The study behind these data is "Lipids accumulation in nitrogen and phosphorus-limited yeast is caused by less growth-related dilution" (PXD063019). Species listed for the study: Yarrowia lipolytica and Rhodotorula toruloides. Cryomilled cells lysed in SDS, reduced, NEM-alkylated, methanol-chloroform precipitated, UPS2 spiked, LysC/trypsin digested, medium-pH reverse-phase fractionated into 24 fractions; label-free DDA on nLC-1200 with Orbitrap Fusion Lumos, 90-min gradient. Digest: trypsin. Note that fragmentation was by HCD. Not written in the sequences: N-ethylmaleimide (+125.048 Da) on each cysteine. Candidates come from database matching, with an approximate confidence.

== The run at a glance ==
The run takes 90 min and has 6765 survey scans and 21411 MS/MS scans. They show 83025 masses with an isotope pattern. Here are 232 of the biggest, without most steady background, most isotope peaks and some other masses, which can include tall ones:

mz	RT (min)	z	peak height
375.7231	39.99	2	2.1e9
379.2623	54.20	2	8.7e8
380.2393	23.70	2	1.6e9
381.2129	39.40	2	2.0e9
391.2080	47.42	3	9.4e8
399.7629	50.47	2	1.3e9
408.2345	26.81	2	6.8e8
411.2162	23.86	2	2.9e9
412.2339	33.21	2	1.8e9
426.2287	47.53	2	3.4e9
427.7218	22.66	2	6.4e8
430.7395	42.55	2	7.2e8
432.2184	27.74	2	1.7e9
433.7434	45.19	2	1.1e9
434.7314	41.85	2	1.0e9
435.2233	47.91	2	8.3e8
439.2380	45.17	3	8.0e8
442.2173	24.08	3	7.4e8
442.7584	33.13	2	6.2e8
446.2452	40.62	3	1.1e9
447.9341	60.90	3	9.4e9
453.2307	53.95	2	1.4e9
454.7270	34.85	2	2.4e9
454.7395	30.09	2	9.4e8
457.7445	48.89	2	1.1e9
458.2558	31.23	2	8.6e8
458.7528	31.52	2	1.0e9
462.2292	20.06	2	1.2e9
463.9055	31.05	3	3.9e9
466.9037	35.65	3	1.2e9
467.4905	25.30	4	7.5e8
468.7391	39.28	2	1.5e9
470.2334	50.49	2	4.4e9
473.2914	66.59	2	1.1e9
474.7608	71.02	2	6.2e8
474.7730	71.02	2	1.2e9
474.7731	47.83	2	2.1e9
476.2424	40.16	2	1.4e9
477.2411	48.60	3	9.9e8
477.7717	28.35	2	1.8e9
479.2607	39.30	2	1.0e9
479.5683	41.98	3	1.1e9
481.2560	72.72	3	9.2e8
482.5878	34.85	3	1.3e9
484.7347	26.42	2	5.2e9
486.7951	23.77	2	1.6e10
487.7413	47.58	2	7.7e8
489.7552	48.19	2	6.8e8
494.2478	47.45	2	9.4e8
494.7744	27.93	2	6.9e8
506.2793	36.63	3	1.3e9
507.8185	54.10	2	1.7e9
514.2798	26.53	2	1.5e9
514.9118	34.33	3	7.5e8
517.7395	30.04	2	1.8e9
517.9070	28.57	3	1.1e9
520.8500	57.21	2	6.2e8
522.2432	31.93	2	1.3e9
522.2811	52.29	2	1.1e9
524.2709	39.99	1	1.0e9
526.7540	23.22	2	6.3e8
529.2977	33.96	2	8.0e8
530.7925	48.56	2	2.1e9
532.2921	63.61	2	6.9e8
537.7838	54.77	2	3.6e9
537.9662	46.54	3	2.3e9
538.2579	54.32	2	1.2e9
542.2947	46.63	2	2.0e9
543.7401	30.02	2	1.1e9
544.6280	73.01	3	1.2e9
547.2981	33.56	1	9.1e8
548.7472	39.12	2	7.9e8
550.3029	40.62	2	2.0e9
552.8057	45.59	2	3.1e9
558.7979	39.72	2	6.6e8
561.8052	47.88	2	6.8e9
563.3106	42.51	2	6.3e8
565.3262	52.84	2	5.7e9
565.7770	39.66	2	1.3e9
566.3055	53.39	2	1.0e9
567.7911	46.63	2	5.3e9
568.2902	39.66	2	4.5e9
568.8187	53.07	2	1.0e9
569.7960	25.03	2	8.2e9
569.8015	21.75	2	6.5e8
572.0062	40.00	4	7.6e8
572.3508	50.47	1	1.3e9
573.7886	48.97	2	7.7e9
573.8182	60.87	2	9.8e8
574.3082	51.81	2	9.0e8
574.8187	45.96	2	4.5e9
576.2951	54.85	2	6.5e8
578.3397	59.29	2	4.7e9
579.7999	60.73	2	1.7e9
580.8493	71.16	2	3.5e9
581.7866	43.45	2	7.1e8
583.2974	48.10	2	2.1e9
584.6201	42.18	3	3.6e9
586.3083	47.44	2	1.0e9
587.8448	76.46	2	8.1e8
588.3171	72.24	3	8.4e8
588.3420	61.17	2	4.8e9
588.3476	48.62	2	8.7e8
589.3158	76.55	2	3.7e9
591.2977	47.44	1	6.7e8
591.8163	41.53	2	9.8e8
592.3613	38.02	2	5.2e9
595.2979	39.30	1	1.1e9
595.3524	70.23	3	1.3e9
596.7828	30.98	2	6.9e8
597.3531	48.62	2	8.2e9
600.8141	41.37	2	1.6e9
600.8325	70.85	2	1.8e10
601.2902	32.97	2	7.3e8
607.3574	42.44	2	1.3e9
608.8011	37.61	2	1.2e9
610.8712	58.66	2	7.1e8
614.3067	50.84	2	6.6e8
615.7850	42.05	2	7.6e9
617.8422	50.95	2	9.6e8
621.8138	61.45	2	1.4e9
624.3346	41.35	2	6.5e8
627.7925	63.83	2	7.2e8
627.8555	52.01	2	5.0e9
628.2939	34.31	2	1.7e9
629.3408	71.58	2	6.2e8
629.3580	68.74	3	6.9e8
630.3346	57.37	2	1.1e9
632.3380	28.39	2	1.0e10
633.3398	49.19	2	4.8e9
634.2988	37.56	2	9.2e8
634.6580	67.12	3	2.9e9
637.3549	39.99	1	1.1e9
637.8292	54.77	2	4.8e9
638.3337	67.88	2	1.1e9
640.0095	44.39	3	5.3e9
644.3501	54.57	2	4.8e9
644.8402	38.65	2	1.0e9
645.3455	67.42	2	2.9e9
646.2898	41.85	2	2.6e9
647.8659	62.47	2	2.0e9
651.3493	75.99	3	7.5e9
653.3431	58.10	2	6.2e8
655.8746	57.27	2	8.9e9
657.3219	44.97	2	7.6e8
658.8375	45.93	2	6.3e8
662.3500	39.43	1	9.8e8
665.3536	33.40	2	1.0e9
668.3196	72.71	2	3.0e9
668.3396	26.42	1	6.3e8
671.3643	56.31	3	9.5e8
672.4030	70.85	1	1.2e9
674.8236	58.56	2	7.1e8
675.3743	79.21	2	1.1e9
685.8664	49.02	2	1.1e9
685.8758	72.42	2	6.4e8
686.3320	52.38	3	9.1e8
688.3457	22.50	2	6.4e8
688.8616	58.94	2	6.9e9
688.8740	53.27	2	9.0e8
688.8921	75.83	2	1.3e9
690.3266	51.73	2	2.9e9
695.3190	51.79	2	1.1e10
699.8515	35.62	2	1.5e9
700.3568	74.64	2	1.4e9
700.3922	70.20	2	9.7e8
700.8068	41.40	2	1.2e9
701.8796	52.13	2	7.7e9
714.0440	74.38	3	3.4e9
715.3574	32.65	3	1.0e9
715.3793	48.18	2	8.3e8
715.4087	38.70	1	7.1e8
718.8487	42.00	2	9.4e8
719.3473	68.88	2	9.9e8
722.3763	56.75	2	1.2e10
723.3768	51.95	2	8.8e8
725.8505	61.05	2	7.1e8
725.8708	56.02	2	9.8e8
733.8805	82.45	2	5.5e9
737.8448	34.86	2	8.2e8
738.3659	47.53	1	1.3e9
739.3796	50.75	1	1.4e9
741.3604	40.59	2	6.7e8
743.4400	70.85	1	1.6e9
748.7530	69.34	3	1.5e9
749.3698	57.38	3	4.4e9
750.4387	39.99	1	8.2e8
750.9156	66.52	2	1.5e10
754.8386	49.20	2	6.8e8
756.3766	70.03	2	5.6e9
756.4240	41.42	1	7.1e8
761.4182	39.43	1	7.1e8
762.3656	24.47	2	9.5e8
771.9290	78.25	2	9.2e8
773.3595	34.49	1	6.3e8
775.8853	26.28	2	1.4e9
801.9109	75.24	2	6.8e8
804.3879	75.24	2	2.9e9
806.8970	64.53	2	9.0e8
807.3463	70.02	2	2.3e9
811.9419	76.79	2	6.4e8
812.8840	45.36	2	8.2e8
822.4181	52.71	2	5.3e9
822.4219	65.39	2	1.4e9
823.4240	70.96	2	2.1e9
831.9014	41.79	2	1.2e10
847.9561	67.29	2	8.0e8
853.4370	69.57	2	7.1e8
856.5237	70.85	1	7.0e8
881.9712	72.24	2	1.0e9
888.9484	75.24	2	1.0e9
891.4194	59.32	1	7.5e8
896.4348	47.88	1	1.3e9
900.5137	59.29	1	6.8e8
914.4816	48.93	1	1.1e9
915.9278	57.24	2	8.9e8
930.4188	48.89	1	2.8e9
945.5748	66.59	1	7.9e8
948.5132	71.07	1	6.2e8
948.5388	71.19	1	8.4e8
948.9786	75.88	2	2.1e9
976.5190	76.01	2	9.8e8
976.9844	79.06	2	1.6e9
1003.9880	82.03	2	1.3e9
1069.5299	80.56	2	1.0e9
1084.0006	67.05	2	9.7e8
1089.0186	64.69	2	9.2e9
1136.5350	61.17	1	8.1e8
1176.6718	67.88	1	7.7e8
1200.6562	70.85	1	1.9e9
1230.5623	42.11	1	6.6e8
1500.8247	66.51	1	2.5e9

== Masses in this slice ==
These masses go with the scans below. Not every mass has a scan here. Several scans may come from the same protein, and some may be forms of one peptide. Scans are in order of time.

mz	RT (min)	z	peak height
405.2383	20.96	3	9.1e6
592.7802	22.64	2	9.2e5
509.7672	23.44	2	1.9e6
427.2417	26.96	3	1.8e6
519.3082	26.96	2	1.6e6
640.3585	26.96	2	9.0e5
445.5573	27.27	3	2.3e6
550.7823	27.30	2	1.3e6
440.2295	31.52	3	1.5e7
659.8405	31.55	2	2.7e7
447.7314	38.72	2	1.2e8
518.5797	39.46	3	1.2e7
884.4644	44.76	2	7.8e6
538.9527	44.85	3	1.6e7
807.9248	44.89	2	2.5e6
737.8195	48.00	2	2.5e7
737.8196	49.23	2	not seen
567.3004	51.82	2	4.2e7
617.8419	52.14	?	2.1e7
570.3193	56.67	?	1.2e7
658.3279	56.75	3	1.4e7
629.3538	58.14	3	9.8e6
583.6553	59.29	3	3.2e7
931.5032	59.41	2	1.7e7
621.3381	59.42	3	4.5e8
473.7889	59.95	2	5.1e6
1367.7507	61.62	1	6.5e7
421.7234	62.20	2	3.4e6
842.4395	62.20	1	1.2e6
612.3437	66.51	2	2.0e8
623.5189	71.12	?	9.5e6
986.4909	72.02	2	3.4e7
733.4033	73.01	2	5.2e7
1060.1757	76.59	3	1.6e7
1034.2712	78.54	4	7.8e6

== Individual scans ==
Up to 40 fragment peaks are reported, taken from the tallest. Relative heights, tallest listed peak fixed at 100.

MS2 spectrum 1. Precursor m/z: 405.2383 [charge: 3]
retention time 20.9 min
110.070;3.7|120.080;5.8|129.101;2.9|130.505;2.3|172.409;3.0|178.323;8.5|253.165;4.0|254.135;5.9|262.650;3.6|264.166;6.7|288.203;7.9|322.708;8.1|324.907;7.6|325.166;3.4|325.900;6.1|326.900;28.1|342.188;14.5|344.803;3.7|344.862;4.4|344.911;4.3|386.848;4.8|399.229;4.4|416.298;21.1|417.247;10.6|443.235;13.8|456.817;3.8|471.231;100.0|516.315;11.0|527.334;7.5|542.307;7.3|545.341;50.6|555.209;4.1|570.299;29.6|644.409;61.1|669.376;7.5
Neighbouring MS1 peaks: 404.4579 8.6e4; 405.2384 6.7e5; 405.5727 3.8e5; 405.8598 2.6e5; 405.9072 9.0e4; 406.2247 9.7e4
First choice: RANEVVELRK
Estimated probability: 0.99
Source protein: glutamine--tRNA ligase (FGENESH: predicted gene_3.558, A0A0K3CGC5)
Peaks accounted for: 129.101: y_1-H2O | 264.166: y_4-H2O^2+ | 322.708: y_5^2+ | 325.166: b_3-NH3 | 342.188: b_3 | 416.298: y_3 | 443.235: a_4 | 471.231: b_4 | 527.334: y_4-H2O | 542.307: a_5 | 545.341: y_4 | 570.299: b_5 | 644.409: y_5

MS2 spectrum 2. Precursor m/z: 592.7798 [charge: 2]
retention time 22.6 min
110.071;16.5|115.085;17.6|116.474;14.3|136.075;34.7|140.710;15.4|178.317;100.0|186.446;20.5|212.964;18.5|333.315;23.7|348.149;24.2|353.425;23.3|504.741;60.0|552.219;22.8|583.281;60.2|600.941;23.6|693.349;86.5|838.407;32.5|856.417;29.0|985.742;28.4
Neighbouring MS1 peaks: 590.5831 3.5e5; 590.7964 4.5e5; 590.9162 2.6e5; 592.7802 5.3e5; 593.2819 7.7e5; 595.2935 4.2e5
First choice: unknown

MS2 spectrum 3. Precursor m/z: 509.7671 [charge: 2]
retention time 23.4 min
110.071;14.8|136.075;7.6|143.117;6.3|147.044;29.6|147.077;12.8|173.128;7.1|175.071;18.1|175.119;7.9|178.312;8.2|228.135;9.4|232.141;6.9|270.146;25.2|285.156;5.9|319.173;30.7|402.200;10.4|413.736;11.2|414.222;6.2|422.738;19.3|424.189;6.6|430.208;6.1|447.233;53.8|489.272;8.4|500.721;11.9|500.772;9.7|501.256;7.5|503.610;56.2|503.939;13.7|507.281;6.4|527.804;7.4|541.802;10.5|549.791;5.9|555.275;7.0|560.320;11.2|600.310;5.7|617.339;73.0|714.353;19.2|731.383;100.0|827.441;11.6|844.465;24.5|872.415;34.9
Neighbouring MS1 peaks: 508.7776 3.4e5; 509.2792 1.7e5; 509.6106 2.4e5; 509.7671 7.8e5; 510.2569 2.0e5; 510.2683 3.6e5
First choice: SSLNGIQGSR
Estimated probability: 0.98
Source protein: Uncharacterized protein (FGENESH: predicted gene_1.81, A0A0K3C6Y4)
Peaks accounted for: 147.077: a_2 | 175.071: b_2 | 175.119: y_1 | 228.135: int(LN) | 270.146: b_3-H2O | 285.156: int(LNG) | 319.173: y_3 | 402.200: b_4 | 413.736: y_8-H2O^2+ | 414.222: y_8-NH3^2+ | 422.738: y_8^2+ | 430.208: y_4-NH3 | 447.233: y_4 | 501.256: precursor-NH3^2+ | 555.275: b_6-NH3 | 560.320: y_5 | 600.310: y_6-NH3 | 617.339: y_6 | 714.353: y_7-NH3 | 731.383: y_7 | 827.441: y_8-NH3 | 844.465: y_8

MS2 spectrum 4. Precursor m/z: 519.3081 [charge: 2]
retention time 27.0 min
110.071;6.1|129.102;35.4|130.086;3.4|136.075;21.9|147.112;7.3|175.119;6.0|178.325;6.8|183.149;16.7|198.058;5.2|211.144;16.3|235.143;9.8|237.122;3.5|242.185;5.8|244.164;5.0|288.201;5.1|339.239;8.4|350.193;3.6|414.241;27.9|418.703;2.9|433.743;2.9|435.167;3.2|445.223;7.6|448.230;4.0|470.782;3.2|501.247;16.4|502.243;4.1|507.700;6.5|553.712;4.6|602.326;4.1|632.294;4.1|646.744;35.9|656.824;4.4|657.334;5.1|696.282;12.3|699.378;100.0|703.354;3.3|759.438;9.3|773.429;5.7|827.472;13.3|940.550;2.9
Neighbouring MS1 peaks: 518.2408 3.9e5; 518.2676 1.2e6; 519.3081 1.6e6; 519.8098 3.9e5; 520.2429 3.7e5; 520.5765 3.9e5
First choice: PLKPGQEIR
Estimated probability: 0.99
Source protein: BY PROTMAP: gi|472583907|gb|EMS21523.1| DnaJ family protein [Rhodosporidium toruloides NP11] gi|647400456|emb|CDR45934.1| RHTO0S11e06458g1_1 [Rhodosporidium toruloides] (FGENESH: predicted gene_16.93, A0A0K3CV79)
Peaks accounted for: 175.119: y_1 | 183.149: a_2 | 211.144: b_2 | 242.185: int(LK) | 288.201: y_2 | 339.239: b_3 | 350.193: y_6^2+ | 414.241: y_7^2+ | 470.782: y_8^2+ | 602.326: y_5 | 699.378: y_6 | 827.472: y_7 | 940.550: y_8

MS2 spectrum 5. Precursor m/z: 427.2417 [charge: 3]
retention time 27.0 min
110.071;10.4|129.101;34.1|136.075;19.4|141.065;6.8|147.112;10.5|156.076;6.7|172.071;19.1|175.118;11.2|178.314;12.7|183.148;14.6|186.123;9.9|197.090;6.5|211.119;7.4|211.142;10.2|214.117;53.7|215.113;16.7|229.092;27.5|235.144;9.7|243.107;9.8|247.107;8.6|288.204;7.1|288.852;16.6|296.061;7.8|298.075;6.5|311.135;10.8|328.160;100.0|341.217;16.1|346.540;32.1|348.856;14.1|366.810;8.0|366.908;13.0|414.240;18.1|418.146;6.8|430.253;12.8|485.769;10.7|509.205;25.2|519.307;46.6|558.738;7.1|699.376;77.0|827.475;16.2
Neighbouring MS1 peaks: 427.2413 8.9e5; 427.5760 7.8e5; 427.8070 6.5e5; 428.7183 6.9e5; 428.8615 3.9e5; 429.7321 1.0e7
Compared with scan 4, this peptide measures about 242.10 Da heavier. The two peak together, so the shorter may have broken off the longer in the ion source. Recurring here: scan 4's y_1, y_2, y_6, y_7 and y_7^2+.
First choice: GGGAPLKPGQEIR
Estimated probability: 0.99
Source protein: BY PROTMAP: gi|472583907|gb|EMS21523.1| DnaJ family protein [Rhodosporidium toruloides NP11] gi|647400456|emb|CDR45934.1| RHTO0S11e06458g1_1 [Rhodosporidium toruloides] (FGENESH: predicted gene_16.93, A0A0K3CV79)
Peaks accounted for: 172.071: b_3 | 175.118: y_1 | 215.113: a_4 | 243.107: b_4 | 288.204: y_2 | 414.240: y_7^2+ | 519.307: y_9^2+ | 699.376: y_6 | 827.475: y_7

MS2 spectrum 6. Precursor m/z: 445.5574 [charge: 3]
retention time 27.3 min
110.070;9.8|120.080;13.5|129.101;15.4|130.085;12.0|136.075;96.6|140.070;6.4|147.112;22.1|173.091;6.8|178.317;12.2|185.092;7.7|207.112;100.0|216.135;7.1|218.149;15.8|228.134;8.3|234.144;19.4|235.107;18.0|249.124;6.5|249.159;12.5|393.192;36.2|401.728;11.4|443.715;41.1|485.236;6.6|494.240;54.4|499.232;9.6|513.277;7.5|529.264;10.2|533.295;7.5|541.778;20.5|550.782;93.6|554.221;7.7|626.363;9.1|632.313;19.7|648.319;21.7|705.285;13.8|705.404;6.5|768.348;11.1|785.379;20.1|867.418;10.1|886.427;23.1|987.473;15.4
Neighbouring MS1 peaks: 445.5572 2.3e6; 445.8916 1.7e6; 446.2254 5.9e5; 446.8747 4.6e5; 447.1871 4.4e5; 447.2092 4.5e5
First choice: AYLTTHDAEVSK
Estimated probability: 0.99
Source protein: glutamine--tRNA ligase (FGENESH: predicted gene_3.558, A0A0K3CGC5)
Peaks accounted for: 110.070: immonium H | 129.101: y_1-H2O | 130.085: y_1-NH3 | 136.075: immonium Y | 147.112: y_1 | 207.112: a_2 | 216.135: y_2-H2O | 234.144: y_2 | 235.107: b_2 | 393.192: y_7^2+ | 443.715: y_8^2+ | 485.236: y_9-H2O^2+ | 494.240: y_9^2+ | 533.295: y_5 | 541.778: y_10-H2O^2+ | 550.782: y_10^2+ | 632.313: y_11^2+ | 648.319: y_6 | 768.348: y_7-NH3 | 785.379: y_7 | 886.427: y_8 | 987.473: y_9

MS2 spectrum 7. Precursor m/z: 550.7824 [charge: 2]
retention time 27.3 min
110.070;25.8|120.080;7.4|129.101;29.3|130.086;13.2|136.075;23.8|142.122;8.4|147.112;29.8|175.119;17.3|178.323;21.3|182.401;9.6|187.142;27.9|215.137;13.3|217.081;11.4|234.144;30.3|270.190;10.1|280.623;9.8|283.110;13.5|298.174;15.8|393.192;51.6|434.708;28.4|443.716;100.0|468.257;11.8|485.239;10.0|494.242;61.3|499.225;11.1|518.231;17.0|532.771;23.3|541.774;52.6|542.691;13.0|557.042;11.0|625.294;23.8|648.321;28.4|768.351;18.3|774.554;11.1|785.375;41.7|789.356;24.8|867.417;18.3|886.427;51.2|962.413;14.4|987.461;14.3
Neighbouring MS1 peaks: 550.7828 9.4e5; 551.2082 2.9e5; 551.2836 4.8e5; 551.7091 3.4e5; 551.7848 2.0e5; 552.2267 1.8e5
Relative to scan 6, the neutral mass is about 234.10 Da lighter. The two peak together, so the shorter may have broken off the longer in the ion source. Shared peaks include that scan's y_2, y_6, y_7, y_7^2+, y_8, y_8^2+, y_9 and y_9^2+.
First choice: LTTHDAEVSK
Estimated probability: 0.99
Source protein: glutamine--tRNA ligase (FGENESH: predicted gene_3.558, A0A0K3CGC5)
Peaks accounted for: 110.070: immonium H | 129.101: y_1-H2O | 130.086: y_1-NH3 | 147.112: y_1 | 187.142: a_2 | 215.137: b_2 | 234.144: y_2 | 298.174: b_3-H2O | 393.192: y_7^2+ | 434.708: y_8-H2O^2+ | 443.716: y_8^2+ | 485.239: y_9-H2O^2+ | 494.242: y_9^2+ | 541.774: precursor-H2O^2+ | 648.321: y_6 | 768.351: b_7 | 785.375: y_7 | 867.417: b_8 | 886.427: y_8 | 987.461: y_9

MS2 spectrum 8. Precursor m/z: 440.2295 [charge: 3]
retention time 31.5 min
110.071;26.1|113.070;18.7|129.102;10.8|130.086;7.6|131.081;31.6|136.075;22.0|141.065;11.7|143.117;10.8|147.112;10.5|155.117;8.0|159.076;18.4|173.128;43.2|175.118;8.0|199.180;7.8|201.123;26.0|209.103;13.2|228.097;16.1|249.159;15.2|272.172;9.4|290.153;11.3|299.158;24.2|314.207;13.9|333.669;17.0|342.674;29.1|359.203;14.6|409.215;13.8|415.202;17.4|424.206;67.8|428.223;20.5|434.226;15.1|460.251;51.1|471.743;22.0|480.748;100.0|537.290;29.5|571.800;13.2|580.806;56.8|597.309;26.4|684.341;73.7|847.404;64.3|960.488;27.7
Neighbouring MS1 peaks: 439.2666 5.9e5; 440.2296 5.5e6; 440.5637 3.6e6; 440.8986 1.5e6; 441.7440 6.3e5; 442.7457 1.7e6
First choice: GTSLLYSHTSPR
Estimated probability: 0.99
Source protein: RHTO0S11e03246g1_1 (RHTO0S_11e03246g, A0A061B8I6)
Peaks accounted for: 110.071: immonium H | 131.081: a_2 | 136.075: immonium Y | 141.065: b_2-H2O | 159.076: b_2 | 173.128: int(SL-CO) | 175.118: y_1 | 201.123: int(SL) | 228.097: b_3-H2O | 272.172: y_2 | 290.153: y_5-H2O^2+ | 299.158: y_5^2+ | 314.207: int(SLL) | 333.669: y_6-H2O^2+ | 342.674: y_6^2+ | 359.203: y_3 | 415.202: y_7-H2O^2+ | 424.206: y_7^2+ | 434.226: precursor-H2O^3+ | 460.251: y_4 | 537.290: y_9^2+ | 571.800: y_10-H2O^2+ | 580.806: y_10^2+ | 597.309: y_5 | 684.341: y_6 | 847.404: y_7

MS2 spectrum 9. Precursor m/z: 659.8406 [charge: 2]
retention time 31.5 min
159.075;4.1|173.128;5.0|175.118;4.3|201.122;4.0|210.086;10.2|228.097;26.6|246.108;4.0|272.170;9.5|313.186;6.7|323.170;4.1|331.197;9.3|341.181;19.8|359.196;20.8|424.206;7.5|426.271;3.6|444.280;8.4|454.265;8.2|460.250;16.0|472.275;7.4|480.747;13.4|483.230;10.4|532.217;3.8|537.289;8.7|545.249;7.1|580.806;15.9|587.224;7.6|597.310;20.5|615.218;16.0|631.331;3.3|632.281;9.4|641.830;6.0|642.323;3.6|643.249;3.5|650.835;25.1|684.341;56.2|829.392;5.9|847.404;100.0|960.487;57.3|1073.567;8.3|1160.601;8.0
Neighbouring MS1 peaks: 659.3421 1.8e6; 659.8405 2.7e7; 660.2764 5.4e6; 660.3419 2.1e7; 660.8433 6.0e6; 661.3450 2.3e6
The same neutral mass as scan 8, in a different charge state and at about the same time. Recurring here: scan 8's y_2, y_4, y_5, y_6, y_7, y_7^2+, y_9^2+ and y_10^2+.
First choice: GTSLLYSHTSPR
Estimated probability: 0.99
Source protein: RHTO0S11e03246g1_1 (RHTO0S_11e03246g, A0A061B8I6)
Peaks accounted for: 159.075: b_2 | 173.128: int(SL-CO) | 175.118: y_1 | 201.122: int(SL) | 228.097: b_3-H2O | 246.108: b_3 | 272.170: y_2 | 331.197: a_4 | 341.181: b_4-H2O | 359.196: b_4 | 424.206: y_7^2+ | 444.280: a_5 | 454.265: b_5-H2O | 460.250: y_4 | 472.275: b_5 | 480.747: b_9^2+ | 537.289: y_9^2+ | 580.806: y_10^2+ | 597.310: y_5 | 631.331: y_11^2+ | 650.835: precursor-H2O^2+ | 684.341: y_6 | 829.392: y_7-H2O | 847.404: y_7 | 960.487: b_9 | 1073.567: y_9 | 1160.601: y_10

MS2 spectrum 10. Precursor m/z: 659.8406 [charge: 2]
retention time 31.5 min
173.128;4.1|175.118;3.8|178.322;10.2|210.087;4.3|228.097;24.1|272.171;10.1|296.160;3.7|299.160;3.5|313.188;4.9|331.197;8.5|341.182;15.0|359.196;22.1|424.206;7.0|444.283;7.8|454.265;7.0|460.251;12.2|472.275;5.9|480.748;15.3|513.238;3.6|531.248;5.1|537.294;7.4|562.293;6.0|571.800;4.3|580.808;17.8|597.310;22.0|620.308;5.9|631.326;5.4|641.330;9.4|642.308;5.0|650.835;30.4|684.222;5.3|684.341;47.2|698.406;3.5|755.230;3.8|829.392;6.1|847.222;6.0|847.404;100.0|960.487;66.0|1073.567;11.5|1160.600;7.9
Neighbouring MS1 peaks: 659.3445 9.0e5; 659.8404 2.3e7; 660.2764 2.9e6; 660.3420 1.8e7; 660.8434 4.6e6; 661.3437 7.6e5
Same precursor as scan 9 and at about the same time. Shared peaks include that scan's y_6, y_7, y_7^2+, y_9, y_9^2+, y_10, y_10^2+ and y_11^2+.
First choice: GTSLLYSHTSPR
Estimated probability: 0.99
Source protein: RHTO0S11e03246g1_1 (RHTO0S_11e03246g, A0A061B8I6)
Peaks accounted for: 175.118: y_1 | 228.097: b_3-H2O | 272.171: y_2 | 331.197: a_4 | 341.182: b_4-H2O | 359.196: b_4 | 424.206: y_7^2+ | 444.283: a_5 | 454.265: b_5-H2O | 460.251: y_4 | 472.275: b_5 | 480.748: b_9^2+ | 537.294: y_9^2+ | 571.800: y_10-H2O^2+ | 580.808: y_10^2+ | 597.310: y_5 | 631.326: y_11^2+ | 650.835: precursor-H2O^2+ | 684.341: y_6 | 829.392: y_7-H2O | 847.404: y_7 | 960.487: b_9 | 1073.567: y_9 | 1160.600: y_10

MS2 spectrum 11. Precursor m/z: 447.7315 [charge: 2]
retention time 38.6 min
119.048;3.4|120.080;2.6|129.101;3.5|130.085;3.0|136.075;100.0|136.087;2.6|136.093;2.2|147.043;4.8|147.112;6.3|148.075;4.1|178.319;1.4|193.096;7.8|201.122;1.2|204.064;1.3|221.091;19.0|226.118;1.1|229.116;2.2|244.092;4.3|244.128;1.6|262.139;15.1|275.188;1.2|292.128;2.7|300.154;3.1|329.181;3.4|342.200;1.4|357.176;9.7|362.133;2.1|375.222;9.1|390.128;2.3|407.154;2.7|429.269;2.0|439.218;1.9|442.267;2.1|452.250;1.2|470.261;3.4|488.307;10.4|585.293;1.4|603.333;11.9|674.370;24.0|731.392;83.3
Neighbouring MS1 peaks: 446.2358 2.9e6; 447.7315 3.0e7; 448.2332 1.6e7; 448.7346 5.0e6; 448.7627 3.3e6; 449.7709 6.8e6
First choice: YGADLIDK
Estimated probability: 0.99
Source protein: Phospho-2-dehydro-3-deoxyheptonate aldolase (FGENESH: predicted gene_7.397, A0A0K3CLR7)
Peaks accounted for: 129.101: y_1-H2O | 130.085: y_1-NH3 | 136.075: immonium Y | 147.112: y_1 | 193.096: a_2 | 201.122: int(DL-CO) | 221.091: b_2 | 229.116: int(DL) | 244.092: int(GAD) | 244.128: y_2-H2O | 262.139: y_2 | 292.128: b_3 | 300.154: int(ADL) | 342.200: int(DLI) | 357.176: int(GADL) | 375.222: y_3 | 407.154: b_4 | 439.218: precursor-NH3^2+ | 488.307: y_4 | 603.333: y_5 | 674.370: y_6 | 731.392: y_7

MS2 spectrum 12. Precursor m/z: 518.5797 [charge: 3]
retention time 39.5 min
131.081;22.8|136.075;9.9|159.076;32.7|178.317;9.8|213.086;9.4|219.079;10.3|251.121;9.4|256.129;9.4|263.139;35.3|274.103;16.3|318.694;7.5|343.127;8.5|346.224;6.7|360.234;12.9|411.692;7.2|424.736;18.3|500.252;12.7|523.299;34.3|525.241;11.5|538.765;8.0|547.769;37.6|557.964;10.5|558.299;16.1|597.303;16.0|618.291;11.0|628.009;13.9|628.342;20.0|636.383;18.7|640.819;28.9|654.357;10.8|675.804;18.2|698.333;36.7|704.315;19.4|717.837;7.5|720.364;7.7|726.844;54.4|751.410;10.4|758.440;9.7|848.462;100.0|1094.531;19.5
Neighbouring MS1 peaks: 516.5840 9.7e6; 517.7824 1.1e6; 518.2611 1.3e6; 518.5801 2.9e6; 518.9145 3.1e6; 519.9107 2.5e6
First choice: no peptide assigned

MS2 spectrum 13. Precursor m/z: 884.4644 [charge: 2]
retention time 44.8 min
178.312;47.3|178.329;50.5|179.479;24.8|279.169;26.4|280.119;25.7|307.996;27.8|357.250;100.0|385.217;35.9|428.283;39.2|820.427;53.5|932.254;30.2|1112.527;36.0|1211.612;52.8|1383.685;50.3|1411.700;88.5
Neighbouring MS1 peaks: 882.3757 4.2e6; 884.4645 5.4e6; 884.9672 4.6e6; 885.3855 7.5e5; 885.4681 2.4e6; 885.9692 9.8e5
First choice: RLN[+0.9840]GQEEANVVEAPIK
Estimated probability: 0.80
Source protein: BY PROTMAP: gi|472583907|gb|EMS21523.1| DnaJ family protein [Rhodosporidium toruloides NP11] gi|647400456|emb|CDR45934.1| RHTO0S11e06458g1_1 [Rhodosporidium toruloides] (FGENESH: predicted gene_16.93, A0A0K3CV79), if the peptide is right
Peaks accounted for: 357.250: y_3 | 385.217: b_3 | 428.283: y_4 | 1112.527: b_10 | 1211.612: b_11 | 1383.685: y_13 | 1411.700: b_13

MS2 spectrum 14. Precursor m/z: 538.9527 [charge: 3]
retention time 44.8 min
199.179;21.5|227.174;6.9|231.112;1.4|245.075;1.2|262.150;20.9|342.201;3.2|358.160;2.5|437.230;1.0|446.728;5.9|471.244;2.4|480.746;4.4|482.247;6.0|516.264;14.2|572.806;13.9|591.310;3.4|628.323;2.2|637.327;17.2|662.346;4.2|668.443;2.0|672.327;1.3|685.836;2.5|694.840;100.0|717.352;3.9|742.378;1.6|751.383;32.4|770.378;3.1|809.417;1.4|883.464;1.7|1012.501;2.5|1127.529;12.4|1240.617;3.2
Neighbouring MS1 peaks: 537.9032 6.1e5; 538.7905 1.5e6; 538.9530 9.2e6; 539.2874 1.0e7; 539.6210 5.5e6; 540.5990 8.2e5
First choice: ILDELASRPGSVDSR
Estimated probability: 0.99
Source protein: Phospho-2-dehydro-3-deoxyheptonate aldolase (FGENESH: predicted gene_7.397, A0A0K3CLR7)
Peaks accounted for: 199.179: a_2 | 227.174: b_2 | 245.075: int(DE) | 262.150: y_2 | 342.201: b_3 | 358.160: int(LDE) | 437.230: y_8^2+ | 471.244: b_4 | 480.746: y_9^2+ | 516.264: y_10^2+ | 572.806: y_11^2+ | 628.323: y_12-H2O^2+ | 637.327: y_12^2+ | 685.836: y_13-H2O^2+ | 694.840: y_13^2+ | 717.352: y_7 | 742.378: y_14-H2O^2+ | 751.383: y_14^2+

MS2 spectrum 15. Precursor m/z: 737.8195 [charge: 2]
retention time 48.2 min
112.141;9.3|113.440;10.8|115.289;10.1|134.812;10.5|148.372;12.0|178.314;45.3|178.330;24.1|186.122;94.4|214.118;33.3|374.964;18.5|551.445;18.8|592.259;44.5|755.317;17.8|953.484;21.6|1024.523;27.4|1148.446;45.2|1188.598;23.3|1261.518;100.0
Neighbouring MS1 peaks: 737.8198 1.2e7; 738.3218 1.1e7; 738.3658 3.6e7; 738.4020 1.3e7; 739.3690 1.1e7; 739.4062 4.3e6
First choice: NVLDDYYGGDESK
Estimated probability: 0.90
Source protein: BY PROTMAP: gi|342319354|gb|EGU11303.1| Fatty acid synthase [Rhodotorula glutinis ATCC 204091] (FGENESH: predicted gene_1.266, A0A0K3C7H0)
Peaks accounted for: 186.122: a_2 | 214.118: b_2 | 592.259: y_6 | 755.317: y_7 | 1148.446: y_10 | 1261.518: y_11

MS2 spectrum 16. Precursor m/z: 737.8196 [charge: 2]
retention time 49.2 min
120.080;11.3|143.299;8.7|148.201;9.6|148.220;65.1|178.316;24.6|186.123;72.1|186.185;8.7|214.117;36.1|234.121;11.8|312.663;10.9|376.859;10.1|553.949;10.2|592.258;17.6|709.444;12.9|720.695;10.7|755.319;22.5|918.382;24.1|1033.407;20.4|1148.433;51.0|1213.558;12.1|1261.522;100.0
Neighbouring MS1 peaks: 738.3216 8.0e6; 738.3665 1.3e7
The same precursor as scan 15. The peaks in common include scan 15's b_2, y_6, y_7, y_10 and y_11.
First choice: NVLDDYYGGDESK
Estimated probability: 0.99
Source protein: BY PROTMAP: gi|342319354|gb|EGU11303.1| Fatty acid synthase [Rhodotorula glutinis ATCC 204091] (FGENESH: predicted gene_1.266, A0A0K3C7H0)
Peaks accounted for: 186.123: a_2 | 214.117: b_2 | 592.258: y_6 | 755.319: y_7 | 918.382: y_8 | 1033.407: y_9 | 1148.433: y_10 | 1261.522: y_11

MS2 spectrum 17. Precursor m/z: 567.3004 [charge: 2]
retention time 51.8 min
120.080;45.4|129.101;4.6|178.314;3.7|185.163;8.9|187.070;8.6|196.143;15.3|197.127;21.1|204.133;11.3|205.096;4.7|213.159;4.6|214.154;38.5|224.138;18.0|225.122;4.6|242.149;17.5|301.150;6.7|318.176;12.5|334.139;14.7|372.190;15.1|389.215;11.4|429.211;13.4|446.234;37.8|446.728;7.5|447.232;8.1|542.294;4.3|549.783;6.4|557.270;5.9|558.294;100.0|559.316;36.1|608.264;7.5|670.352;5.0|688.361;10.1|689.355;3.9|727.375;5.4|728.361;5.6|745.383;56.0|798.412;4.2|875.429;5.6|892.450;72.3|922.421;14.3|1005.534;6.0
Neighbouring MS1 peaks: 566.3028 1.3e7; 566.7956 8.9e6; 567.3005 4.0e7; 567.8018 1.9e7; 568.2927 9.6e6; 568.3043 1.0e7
First choice: QLFGELGANGK
Estimated probability: 0.99
Source protein: MFS monosaccharide transporter (AAT19DRAFT_9588, A0A2T0A2L2)
Peaks accounted for: 120.080: immonium F | 129.101: y_1-H2O | 187.070: int(GE) | 204.133: y_2 | 205.096: int(FG) | 214.154: a_2 | 224.138: b_2-H2O | 225.122: b_2-NH3 | 242.149: b_2 | 301.150: y_3-NH3 | 318.176: y_3 | 334.139: int(FGE) | 372.190: b_3-NH3 | 389.215: b_3 | 429.211: b_4-NH3 | 446.234: b_4 | 446.728: y_9^2+ | 447.232: y_9^2+ M+1 | 542.294: y_6-NH3 | 557.270: b_5-H2O | 558.294: precursor-H2O^2+ | 559.316: y_6 | 670.352: b_6-H2O | 688.361: b_6 | 727.375: b_7-H2O | 728.361: b_7-NH3 | 745.383: b_7 | 798.412: b_8-H2O | 875.429: y_9-NH3 | 892.450: y_9 | 1005.534: y_10

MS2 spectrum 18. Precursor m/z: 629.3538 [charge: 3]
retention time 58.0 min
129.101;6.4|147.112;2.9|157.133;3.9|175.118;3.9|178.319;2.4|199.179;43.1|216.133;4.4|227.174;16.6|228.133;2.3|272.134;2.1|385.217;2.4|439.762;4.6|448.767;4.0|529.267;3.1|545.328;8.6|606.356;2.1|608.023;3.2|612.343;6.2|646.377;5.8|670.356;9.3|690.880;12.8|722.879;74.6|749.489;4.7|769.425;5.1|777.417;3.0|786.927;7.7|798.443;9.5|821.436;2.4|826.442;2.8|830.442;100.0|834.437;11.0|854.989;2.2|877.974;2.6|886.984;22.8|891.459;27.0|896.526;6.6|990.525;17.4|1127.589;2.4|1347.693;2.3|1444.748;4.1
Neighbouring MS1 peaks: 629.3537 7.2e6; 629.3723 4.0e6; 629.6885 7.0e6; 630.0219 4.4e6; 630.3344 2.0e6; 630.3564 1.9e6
First choice: LLSKPPLM[+15.9949]VGGMTPTTVK
Estimated probability: 0.99
Source protein: BY PROTMAP: gi|342319354|gb|EGU11303.1| Fatty acid synthase [Rhodotorula glutinis ATCC 204091] (FGENESH: predicted gene_1.266, A0A0K3C7H0)
Peaks accounted for: 129.101: y_1-H2O | 147.112: y_1 | 199.179: a_2 | 216.133: int(SK) | 227.174: b_2 | 439.762: b_8-H2O^2+ | 448.767: b_8^2+ | 545.328: y_5 | 608.023: precursor-CH4SO^3+ | 646.377: y_6 | 690.880: y_14-CH4SO^2+ | 722.879: y_14^2+ | 749.489: b_7 | 777.417: y_7 | 786.927: y_15^2+ | 798.443: y_16-CH4SO^2+ | 821.436: y_16-H2O^2+ | 830.442: y_16^2+ | 834.437: y_8 | 854.989: y_17-CH4SO^2+ | 877.974: y_17-H2O^2+ | 886.984: y_17^2+ | 891.459: y_9 | 896.526: b_8 | 990.525: y_10 | 1347.693: y_13 | 1444.748: y_14

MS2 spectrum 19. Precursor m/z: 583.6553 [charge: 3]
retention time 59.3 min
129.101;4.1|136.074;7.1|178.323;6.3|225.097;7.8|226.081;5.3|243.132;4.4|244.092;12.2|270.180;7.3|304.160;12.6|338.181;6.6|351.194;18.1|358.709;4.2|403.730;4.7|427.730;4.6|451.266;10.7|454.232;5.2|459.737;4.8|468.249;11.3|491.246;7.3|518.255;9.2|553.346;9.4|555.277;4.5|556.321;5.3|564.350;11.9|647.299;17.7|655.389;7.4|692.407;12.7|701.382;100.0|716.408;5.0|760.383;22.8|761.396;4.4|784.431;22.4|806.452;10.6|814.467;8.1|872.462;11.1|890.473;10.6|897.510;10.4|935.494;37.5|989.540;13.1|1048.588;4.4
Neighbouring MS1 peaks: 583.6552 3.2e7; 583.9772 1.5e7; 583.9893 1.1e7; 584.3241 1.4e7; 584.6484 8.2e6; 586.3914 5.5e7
First choice: SHLLLQNEIPLNETK
Estimated probability: 0.99
Source protein: Ribokinase (FGENESH: predicted gene_14.103, A0A0K3CPR9)
Peaks accounted for: 129.101: y_1-H2O | 225.097: b_2 | 226.081: int(NE-H2O) | 243.132: int(EI) | 244.092: int(NE) | 338.181: b_3 | 351.194: y_6^2+ | 403.730: b_7^2+ | 451.266: b_4 | 454.232: int(NEIP) | 459.737: b_8-NH3^2+ | 468.249: b_8^2+ | 491.246: y_4 | 555.277: int(PLNET) | 564.350: b_5 | 692.407: b_6 | 701.382: y_6 | 806.452: b_7 | 814.467: y_7 | 935.494: b_8 | 1048.588: b_9

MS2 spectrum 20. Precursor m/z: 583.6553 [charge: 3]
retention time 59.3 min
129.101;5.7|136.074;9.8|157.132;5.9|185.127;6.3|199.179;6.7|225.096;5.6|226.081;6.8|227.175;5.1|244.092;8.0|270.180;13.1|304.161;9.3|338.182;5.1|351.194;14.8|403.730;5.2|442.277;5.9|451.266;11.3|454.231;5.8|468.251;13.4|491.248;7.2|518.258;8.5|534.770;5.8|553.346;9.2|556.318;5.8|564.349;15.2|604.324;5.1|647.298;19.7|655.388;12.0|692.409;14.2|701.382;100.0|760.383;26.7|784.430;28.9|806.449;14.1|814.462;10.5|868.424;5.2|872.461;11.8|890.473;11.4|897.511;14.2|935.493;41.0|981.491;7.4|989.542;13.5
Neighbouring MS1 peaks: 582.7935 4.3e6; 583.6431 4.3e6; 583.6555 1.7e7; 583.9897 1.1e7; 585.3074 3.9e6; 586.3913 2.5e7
Same precursor as scan 19 and at about the same time. Shared peaks include scan 19's b_7, b_7^2+, b_8, b_8^2+, y_4, y_6, y_6^2+ and y_7.
First choice: SHLLLQNEIPLNETK
Estimated probability: 0.99
Source protein: Ribokinase (FGENESH: predicted gene_14.103, A0A0K3CPR9)
Peaks accounted for: 129.101: y_1-H2O | 199.179: int(LL-CO) | 225.096: b_2 | 226.081: int(NE-H2O) | 227.175: int(LL) | 244.092: int(NE) | 338.182: b_3 | 351.194: y_6^2+ | 403.730: b_7^2+ | 451.266: b_4 | 454.231: int(NEIP) | 468.251: b_8^2+ | 491.248: y_4 | 564.349: b_5 | 604.324: y_5 | 692.409: b_6 | 701.382: y_6 | 806.449: b_7 | 814.462: y_7 | 935.493: b_8

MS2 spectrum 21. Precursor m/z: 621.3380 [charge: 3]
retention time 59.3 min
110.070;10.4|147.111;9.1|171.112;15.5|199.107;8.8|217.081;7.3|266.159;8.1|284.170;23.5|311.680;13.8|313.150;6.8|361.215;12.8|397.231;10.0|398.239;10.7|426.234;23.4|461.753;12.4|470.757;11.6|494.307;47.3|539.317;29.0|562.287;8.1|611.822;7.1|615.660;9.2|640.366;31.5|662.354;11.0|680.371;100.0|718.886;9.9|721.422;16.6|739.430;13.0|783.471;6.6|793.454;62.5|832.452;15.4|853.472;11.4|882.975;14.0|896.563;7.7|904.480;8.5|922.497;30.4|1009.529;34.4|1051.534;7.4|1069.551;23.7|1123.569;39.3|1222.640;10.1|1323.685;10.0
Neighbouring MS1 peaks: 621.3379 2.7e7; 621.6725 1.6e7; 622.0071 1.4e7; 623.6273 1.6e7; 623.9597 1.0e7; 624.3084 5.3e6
First choice: PTGGILTVNSELGEPIHK
Estimated probability: 0.99
Source protein: BY PROTMAP: gi|342319354|gb|EGU11303.1| Fatty acid synthase [Rhodotorula glutinis ATCC 204091] (FGENESH: predicted gene_1.266, A0A0K3C7H0)
Peaks accounted for: 110.070: immonium H | 147.111: y_1 | 171.112: a_2 | 199.107: b_2 | 217.081: int(SE) | 266.159: y_2-H2O | 284.170: y_2 | 313.150: b_4 | 397.231: y_7^2+ | 398.239: a_5 | 426.234: b_5 | 461.753: y_8^2+ | 494.307: y_4 | 539.317: b_6 | 562.287: y_10^2+ | 611.822: y_11^2+ | 615.660: precursor-NH3^3+ | 640.366: b_7 | 680.371: y_6 | 718.886: y_13^2+ | 721.422: b_8-H2O | 739.430: b_8 | 793.454: y_7 | 832.452: y_16^2+ | 853.472: b_9 | 882.975: y_17^2+ | 904.480: y_8-H2O | 922.497: y_8 | 1009.529: y_9 | 1051.534: b_11-H2O | 1069.551: b_11 | 1123.569: y_10 | 1222.640: y_11 | 1323.685: y_12

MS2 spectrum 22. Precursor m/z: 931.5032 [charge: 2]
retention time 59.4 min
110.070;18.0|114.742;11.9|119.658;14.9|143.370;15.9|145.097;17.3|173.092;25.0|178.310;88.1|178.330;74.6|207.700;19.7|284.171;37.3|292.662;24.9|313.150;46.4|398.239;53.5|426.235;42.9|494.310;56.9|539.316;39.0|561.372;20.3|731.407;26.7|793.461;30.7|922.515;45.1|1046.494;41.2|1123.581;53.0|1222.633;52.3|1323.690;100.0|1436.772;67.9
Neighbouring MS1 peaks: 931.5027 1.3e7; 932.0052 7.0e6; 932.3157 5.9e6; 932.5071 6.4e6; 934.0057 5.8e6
Same neutral mass as scan 21, in a different charge state and at about the same time. Shared peaks include scan 21's b_6, y_2, y_4, y_7, y_8, y_10, y_11 and y_12.
First choice: PTGGILTVNSELGEPIHK
Estimated probability: 0.99
Source protein: BY PROTMAP: gi|342319354|gb|EGU11303.1| Fatty acid synthase [Rhodotorula glutinis ATCC 204091] (FGENESH: predicted gene_1.266, A0A0K3C7H0)
Peaks accounted for: 110.070: immonium H | 284.171: y_2 | 313.150: b_4 | 398.239: a_5 | 426.235: b_5 | 494.310: y_4 | 539.316: b_6 | 793.461: y_7 | 922.515: y_8 | 1123.581: y_10 | 1222.633: y_11 | 1323.690: y_12 | 1436.772: y_13

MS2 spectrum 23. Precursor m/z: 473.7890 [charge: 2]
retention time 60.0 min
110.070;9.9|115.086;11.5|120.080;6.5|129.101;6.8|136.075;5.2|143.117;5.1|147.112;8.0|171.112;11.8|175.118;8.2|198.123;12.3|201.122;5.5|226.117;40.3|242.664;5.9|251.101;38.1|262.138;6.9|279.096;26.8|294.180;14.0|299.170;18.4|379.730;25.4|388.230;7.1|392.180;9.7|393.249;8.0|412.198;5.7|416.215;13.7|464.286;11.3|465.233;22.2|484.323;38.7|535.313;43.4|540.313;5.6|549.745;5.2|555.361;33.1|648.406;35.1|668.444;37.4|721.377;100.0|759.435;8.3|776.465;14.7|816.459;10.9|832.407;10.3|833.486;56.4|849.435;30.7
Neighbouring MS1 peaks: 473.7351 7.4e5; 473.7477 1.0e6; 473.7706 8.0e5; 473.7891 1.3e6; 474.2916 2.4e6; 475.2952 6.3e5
First choice: LGQLAAVFK
Estimated probability: 0.99
Source protein: Alpha/Beta hydrolase fold (FGENESH: predicted gene_15.133, A0A0K3CUN3)
Peaks accounted for: 120.080: immonium F | 129.101: y_1-H2O | 143.117: a_2 | 147.112: y_1 | 171.112: b_2 | 294.180: y_2 | 299.170: b_3 | 393.249: y_3 | 464.286: y_4 | 648.406: y_6 | 759.435: y_7-NH3 | 776.465: y_7 | 816.459: y_8-NH3 | 833.486: y_8
Another precursor seems to contribute: DYLAPVLR, 2+, precursor 473.77. Ions: 175.118: y_1 | 279.096: b_2 | 392.180: b_3 | 484.323: y_4 | 555.361: y_5 | 668.444: y_6

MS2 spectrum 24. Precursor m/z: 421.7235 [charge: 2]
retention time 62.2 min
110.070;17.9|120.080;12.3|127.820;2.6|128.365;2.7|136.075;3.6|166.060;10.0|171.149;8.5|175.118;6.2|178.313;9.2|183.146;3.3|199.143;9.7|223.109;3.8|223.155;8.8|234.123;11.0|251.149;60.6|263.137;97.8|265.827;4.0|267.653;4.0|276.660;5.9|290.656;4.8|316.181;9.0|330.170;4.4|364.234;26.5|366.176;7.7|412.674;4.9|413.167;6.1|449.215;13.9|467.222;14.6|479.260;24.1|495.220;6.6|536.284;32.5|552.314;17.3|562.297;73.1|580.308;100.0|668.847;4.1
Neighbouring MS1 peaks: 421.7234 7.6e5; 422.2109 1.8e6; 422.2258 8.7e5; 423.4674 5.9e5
First choice: IHLDTPF
Estimated probability: 0.85
Source protein: BY PROTMAP: gi|342319354|gb|EGU11303.1| Fatty acid synthase [Rhodotorula glutinis ATCC 204091] (FGENESH: predicted gene_1.266, A0A0K3C7H0)
Peaks accounted for: 110.070: immonium H | 120.080: immonium F | 223.155: a_2 | 251.149: b_2 | 263.137: y_2 | 290.656: b_5^2+ | 364.234: b_3 | 366.176: int(HLD) | 467.222: int(HLDT) | 479.260: b_4 | 552.314: a_5 | 562.297: b_5-H2O | 580.308: b_5

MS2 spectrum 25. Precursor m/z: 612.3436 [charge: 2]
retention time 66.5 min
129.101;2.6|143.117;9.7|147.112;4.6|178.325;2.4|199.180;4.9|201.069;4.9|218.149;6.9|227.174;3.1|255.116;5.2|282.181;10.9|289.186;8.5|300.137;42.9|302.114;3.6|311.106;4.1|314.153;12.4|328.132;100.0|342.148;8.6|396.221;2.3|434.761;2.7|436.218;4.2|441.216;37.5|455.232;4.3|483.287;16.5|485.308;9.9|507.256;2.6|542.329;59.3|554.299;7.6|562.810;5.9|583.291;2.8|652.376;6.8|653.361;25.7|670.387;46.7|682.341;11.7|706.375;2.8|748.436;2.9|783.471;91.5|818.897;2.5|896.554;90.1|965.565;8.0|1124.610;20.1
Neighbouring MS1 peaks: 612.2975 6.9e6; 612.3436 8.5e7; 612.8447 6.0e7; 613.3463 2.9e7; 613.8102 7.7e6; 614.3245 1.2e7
First choice: VCILQGPVAAK
Estimated probability: 0.99
Source protein: BY PROTMAP: gi|342319354|gb|EGU11303.1| Fatty acid synthase [Rhodotorula glutinis ATCC 204091] (FGENESH: predicted gene_1.266, A0A0K3C7H0)
Peaks accounted for: 129.101: y_1-H2O | 147.112: y_1 | 199.180: int(IL-CO) | 218.149: y_2 | 227.174: int(IL) | 289.186: y_3 | 300.137: a_2 | 314.153: int(CI-CO) | 328.132: b_2 | 342.148: int(CI) | 396.221: int(LQGP) | 441.216: b_3 | 455.232: int(CIL) | 485.308: y_5 | 542.329: y_6 | 554.299: b_4 | 562.810: y_10^2+ | 583.291: int(CILQ) | 653.361: y_7-NH3 | 670.387: y_7 | 783.471: y_8 | 896.554: y_9 | 1124.610: y_10

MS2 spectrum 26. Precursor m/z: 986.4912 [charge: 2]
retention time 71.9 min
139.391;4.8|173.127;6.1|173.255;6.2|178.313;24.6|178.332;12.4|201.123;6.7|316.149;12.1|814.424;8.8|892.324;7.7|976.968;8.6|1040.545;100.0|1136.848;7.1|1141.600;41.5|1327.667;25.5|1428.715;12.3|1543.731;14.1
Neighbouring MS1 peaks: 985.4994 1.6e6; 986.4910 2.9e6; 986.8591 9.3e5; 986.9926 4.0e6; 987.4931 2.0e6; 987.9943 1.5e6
First choice: SIDLDTWTPEQVANVQR
Estimated probability: 0.90
Source protein: RHTO0S06e10880g1_1 (RHTO0S_06e10880g, A0A061AXB6)
Peaks accounted for: 173.127: a_2 | 201.123: b_2 | 316.149: b_3 | 1040.545: y_9 | 1141.600: y_10 | 1327.667: y_11 | 1428.715: y_12 | 1543.731: y_13

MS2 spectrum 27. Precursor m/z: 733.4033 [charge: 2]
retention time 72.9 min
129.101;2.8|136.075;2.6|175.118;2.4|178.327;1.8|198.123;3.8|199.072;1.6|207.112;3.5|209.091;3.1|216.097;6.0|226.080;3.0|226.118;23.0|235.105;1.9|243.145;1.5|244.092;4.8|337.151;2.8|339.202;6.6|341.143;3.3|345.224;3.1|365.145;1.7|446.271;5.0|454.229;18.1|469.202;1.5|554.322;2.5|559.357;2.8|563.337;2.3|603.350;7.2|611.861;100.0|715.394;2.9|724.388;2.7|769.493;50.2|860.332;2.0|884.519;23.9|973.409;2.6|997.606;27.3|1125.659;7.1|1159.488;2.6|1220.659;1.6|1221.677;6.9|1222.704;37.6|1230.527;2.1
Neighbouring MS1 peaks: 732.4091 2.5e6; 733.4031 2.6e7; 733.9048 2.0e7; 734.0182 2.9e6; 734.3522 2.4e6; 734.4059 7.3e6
First choice: NEPQLDPILTGLR
Estimated probability: 0.99
Source protein: BY PROTMAP: gi|472587782|gb|EMS25278.1| zinc finger, C2H2-type domain containing protein [Rhodosporidium toruloides NP11] gi|647398842|emb|CDR43076.1| RHTO0S07e07910g1_1 [Rhodosporidium toruloides] (FGENESH: predicted gene_7.259, A0A0K3CGE0)
Peaks accounted for: 175.118: y_1 | 198.123: int(PQ-CO) | 216.097: a_2 | 226.080: b_2-H2O | 226.118: int(PQ) | 244.092: b_2 | 339.202: int(PQL) | 341.143: b_3 | 345.224: y_3 | 446.271: y_4 | 454.229: int(PQLD) | 469.202: b_4 | 554.322: y_10-H2O^2+ | 559.357: y_5 | 563.337: y_10^2+ | 603.350: y_11-NH3^2+ | 611.861: y_11^2+ | 724.388: precursor-H2O^2+ | 769.493: y_7 | 884.519: y_8 | 997.606: y_9 | 1125.659: y_10 | 1222.704: y_11

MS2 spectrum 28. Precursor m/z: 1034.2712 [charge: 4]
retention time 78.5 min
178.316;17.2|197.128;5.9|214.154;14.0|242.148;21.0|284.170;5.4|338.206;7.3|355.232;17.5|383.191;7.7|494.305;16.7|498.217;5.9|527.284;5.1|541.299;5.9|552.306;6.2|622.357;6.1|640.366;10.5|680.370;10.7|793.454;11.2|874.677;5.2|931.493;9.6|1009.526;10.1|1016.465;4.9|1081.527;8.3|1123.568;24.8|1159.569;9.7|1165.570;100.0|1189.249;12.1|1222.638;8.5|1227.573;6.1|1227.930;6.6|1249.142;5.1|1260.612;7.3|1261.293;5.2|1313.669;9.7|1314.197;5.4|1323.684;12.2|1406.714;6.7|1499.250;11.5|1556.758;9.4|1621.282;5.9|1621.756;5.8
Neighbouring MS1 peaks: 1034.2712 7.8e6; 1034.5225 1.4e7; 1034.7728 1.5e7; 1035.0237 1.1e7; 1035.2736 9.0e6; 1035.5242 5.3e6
Relative to scan 21, the neutral mass is about 2272.06 Da heavier. Recurring here: scan 21's y_2, y_4, y_6, y_7, y_9, y_10, y_11 and y_12.
First choice: QLIVDAPGVEDGQWEQTYDKPTGGILTVNSELGEPIHK
Estimated probability: 0.99
Source protein: BY PROTMAP: gi|342319354|gb|EGU11303.1| Fatty acid synthase [Rhodotorula glutinis ATCC 204091] (FGENESH: predicted gene_1.266, A0A0K3C7H0)
Peaks accounted for: 214.154: a_2 | 242.148: b_2 | 284.170: y_2 | 338.206: b_3-NH3 | 355.232: b_3 | 383.191: int(VDAP) | 494.305: y_4 | 498.217: int(PGVED) | 622.357: b_6-H2O | 640.366: b_6 | 680.370: y_6 | 793.454: y_7 | 931.493: y_18^2+ | 1009.526: y_9 | 1123.568: y_10 | 1165.570: y_32^3+ | 1189.249: y_33^3+ | 1222.638: y_11 | 1249.142: y_23^2+ | 1260.612: y_35^3+ | 1313.669: y_24^2+ | 1323.684: y_12 | 1406.714: y_25^2+ | 1499.250: y_27^2+ | 1556.758: y_28^2+ | 1621.282: y_29^2+

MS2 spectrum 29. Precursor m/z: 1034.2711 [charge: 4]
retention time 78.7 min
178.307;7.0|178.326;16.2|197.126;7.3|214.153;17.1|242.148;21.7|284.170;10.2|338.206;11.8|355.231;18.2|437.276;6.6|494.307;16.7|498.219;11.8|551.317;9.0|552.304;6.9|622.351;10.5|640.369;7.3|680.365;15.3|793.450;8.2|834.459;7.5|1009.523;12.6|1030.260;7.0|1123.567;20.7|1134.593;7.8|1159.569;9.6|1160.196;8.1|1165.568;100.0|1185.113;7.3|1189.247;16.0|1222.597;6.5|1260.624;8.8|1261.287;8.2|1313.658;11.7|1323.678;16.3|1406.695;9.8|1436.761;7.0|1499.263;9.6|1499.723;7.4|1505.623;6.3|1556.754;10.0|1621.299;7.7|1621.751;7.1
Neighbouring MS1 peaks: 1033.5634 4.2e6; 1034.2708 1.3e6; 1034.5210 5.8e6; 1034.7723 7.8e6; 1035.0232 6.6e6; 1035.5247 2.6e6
Same precursor as scan 28 and at about the same time. Recurring here: scan 28's y_24^2+, y_25^2+, y_27^2+, y_28^2+, y_29^2+, y_32^3+, y_33^3+ and y_35^3+.
First choice: QLIVDAPGVEDGQWEQTYDKPTGGILTVNSELGEPIHK
Estimated probability: 0.99
Source protein: BY PROTMAP: gi|342319354|gb|EGU11303.1| Fatty acid synthase [Rhodotorula glutinis ATCC 204091] (FGENESH: predicted gene_1.266, A0A0K3C7H0)
Peaks accounted for: 214.153: a_2 | 242.148: b_2 | 284.170: y_2 | 338.206: b_3-NH3 | 355.231: b_3 | 437.276: b_4-NH3 | 494.307: y_4 | 498.219: int(PGVED) | 551.317: b_5-H2O | 552.304: b_5-NH3 | 622.351: b_6-H2O | 640.369: b_6 | 680.365: y_6 | 793.450: y_7 | 1009.523: y_9 | 1123.567: y_10 | 1134.593: y_21^2+ | 1165.568: y_32^3+ | 1185.113: y_22^2+ | 1189.247: y_33^3+ | 1260.624: y_35^3+ | 1313.658: y_24^2+ | 1323.678: y_12 | 1406.695: y_25^2+ | 1436.761: y_13 | 1499.263: y_27^2+ | 1556.754: y_28^2+ | 1621.299: y_29^2+

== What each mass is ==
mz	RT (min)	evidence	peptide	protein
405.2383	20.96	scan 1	RANEVVELRK	glutamine--tRNA ligase (A0A0K3CGC5)
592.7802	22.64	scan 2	not assigned	-
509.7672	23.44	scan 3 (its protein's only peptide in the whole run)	SSLNGIQGSR	Uncharacterized protein (A0A0K3C6Y4) (rests on one peptide)
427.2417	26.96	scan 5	GGGAPLKPGQEIR	BY PROTMAP: gi|472583907|gb|EMS21523.1| DnaJ family protein [Rhodosporidium toruloides NP11] gi|647400456|emb|CDR45934.1| RHTO0S11e06458g1_1 [Rhodosporidium toruloides] (A0A0K3CV79)
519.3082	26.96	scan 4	PLKPGQEIR	BY PROTMAP: gi|472583907|gb|EMS21523.1| DnaJ family protein [Rhodosporidium toruloides NP11] gi|647400456|emb|CDR45934.1| RHTO0S11e06458g1_1 [Rhodosporidium toruloides] (A0A0K3CV79)
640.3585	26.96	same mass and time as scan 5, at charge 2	GGGAPLKPGQEIR	BY PROTMAP: gi|472583907|gb|EMS21523.1| DnaJ family protein [Rhodosporidium toruloides NP11] gi|647400456|emb|CDR45934.1| RHTO0S11e06458g1_1 [Rhodosporidium toruloides] (A0A0K3CV79)
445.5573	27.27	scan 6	AYLTTHDAEVSK	glutamine--tRNA ligase (A0A0K3CGC5)
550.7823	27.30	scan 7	LTTHDAEVSK	glutamine--tRNA ligase (A0A0K3CGC5)
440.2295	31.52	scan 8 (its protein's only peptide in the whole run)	GTSLLYSHTSPR	RHTO0S11e03246g1_1 (A0A061B8I6) (rests on one peptide)
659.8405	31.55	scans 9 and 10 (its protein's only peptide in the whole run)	GTSLLYSHTSPR	RHTO0S11e03246g1_1 (A0A061B8I6) (rests on one peptide)
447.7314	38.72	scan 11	YGADLIDK	Phospho-2-dehydro-3-deoxyheptonate aldolase (A0A0K3CLR7)
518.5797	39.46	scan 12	not assigned	-
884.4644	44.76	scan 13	RLN[+0.9840]GQEEANVVEAPIK (uncertain)	BY PROTMAP: gi|472583907|gb|EMS21523.1| DnaJ family protein [Rhodosporidium toruloides NP11] gi|647400456|emb|CDR45934.1| RHTO0S11e06458g1_1 [Rhodosporidium toruloides] (A0A0K3CV79), if the peptide is right
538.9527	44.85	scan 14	ILDELASRPGSVDSR	Phospho-2-dehydro-3-deoxyheptonate aldolase (A0A0K3CLR7)
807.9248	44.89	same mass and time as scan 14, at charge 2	ILDELASRPGSVDSR	Phospho-2-dehydro-3-deoxyheptonate aldolase (A0A0K3CLR7)
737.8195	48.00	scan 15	NVLDDYYGGDESK	BY PROTMAP: gi|342319354|gb|EGU11303.1| Fatty acid synthase [Rhodotorula glutinis ATCC 204091] (A0A0K3C7H0)
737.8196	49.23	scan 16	NVLDDYYGGDESK	BY PROTMAP: gi|342319354|gb|EGU11303.1| Fatty acid synthase [Rhodotorula glutinis ATCC 204091] (A0A0K3C7H0)
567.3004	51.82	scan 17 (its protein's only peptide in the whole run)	QLFGELGANGK	MFS monosaccharide transporter (A0A2T0A2L2) (rests on one peptide)
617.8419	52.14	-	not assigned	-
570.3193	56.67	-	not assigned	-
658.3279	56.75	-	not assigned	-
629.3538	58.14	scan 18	LLSKPPLM[+15.9949]VGGMTPTTVK	BY PROTMAP: gi|342319354|gb|EGU11303.1| Fatty acid synthase [Rhodotorula glutinis ATCC 204091] (A0A0K3C7H0)
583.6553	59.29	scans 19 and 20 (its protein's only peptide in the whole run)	SHLLLQNEIPLNETK	Ribokinase (A0A0K3CPR9) (rests on one peptide)
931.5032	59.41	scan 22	PTGGILTVNSELGEPIHK	BY PROTMAP: gi|342319354|gb|EGU11303.1| Fatty acid synthase [Rhodotorula glutinis ATCC 204091] (A0A0K3C7H0)
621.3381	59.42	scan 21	PTGGILTVNSELGEPIHK	BY PROTMAP: gi|342319354|gb|EGU11303.1| Fatty acid synthase [Rhodotorula glutinis ATCC 204091] (A0A0K3C7H0)
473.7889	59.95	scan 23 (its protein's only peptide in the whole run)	LGQLAAVFK	Alpha/Beta hydrolase fold (A0A0K3CUN3) (rests on one peptide)
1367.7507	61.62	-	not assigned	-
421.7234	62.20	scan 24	IHLDTPF	BY PROTMAP: gi|342319354|gb|EGU11303.1| Fatty acid synthase [Rhodotorula glutinis ATCC 204091] (A0A0K3C7H0)
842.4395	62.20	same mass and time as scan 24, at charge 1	IHLDTPF	BY PROTMAP: gi|342319354|gb|EGU11303.1| Fatty acid synthase [Rhodotorula glutinis ATCC 204091] (A0A0K3C7H0)
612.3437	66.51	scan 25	VCILQGPVAAK	BY PROTMAP: gi|342319354|gb|EGU11303.1| Fatty acid synthase [Rhodotorula glutinis ATCC 204091] (A0A0K3C7H0)
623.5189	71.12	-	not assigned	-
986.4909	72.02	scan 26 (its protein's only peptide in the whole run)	SIDLDTWTPEQVANVQR	RHTO0S06e10880g1_1 (A0A061AXB6) (rests on one peptide)
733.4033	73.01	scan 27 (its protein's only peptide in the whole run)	NEPQLDPILTGLR	BY PROTMAP: gi|472587782|gb|EMS25278.1| zinc finger, C2H2-type domain containing protein [Rhodosporidium toruloides NP11] gi|647398842|emb|CDR43076.1| RHTO0S07e07910g1_1 [Rhodosporidium toruloides] (A0A0K3CGE0) (rests on one peptide)
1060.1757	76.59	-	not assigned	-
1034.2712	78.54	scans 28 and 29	QLIVDAPGVEDGQWEQTYDKPTGGILTVNSELGEPIHK	BY PROTMAP: gi|342319354|gb|EGU11303.1| Fatty acid synthase [Rhodotorula glutinis ATCC 204091] (A0A0K3C7H0)

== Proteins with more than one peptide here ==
- Scans 1, 6 and 7: 3 peptides of glutamine--tRNA ligase (FGENESH: predicted gene_3.558, A0A0K3CGC5). These scans cover residues 134-145 and 751-760 of its 825 residues.
- Scans 4 and 5: 2 peptides of BY PROTMAP: gi|472583907|gb|EMS21523.1| DnaJ family protein [Rhodosporidium toruloides NP11] gi|647400456|emb|CDR45934.1| RHTO0S11e06458g1_1 [Rhodosporidium toruloides] (FGENESH: predicted gene_16.93, A0A0K3CV79). These scans cover residues 335-347 of its 392 residues. Scan 13 may belong here too.
- Scans 11 and 14: 2 peptides of Phospho-2-dehydro-3-deoxyheptonate aldolase (FGENESH: predicted gene_7.397, A0A0K3CLR7). These scans cover residues 365-372 and 504-518 of its 521 residues.
- Scans 15, 16, 18, 21, 22, 24, 25, 28 and 29: 6 peptides of BY PROTMAP: gi|342319354|gb|EGU11303.1| Fatty acid synthase [Rhodotorula glutinis ATCC 204091] (FGENESH: predicted gene_1.266, A0A0K3C7H0). These scans cover residues 657-663, 666-683, 904-941, 1141-1151 and 1174-1186 of its 1302 residues.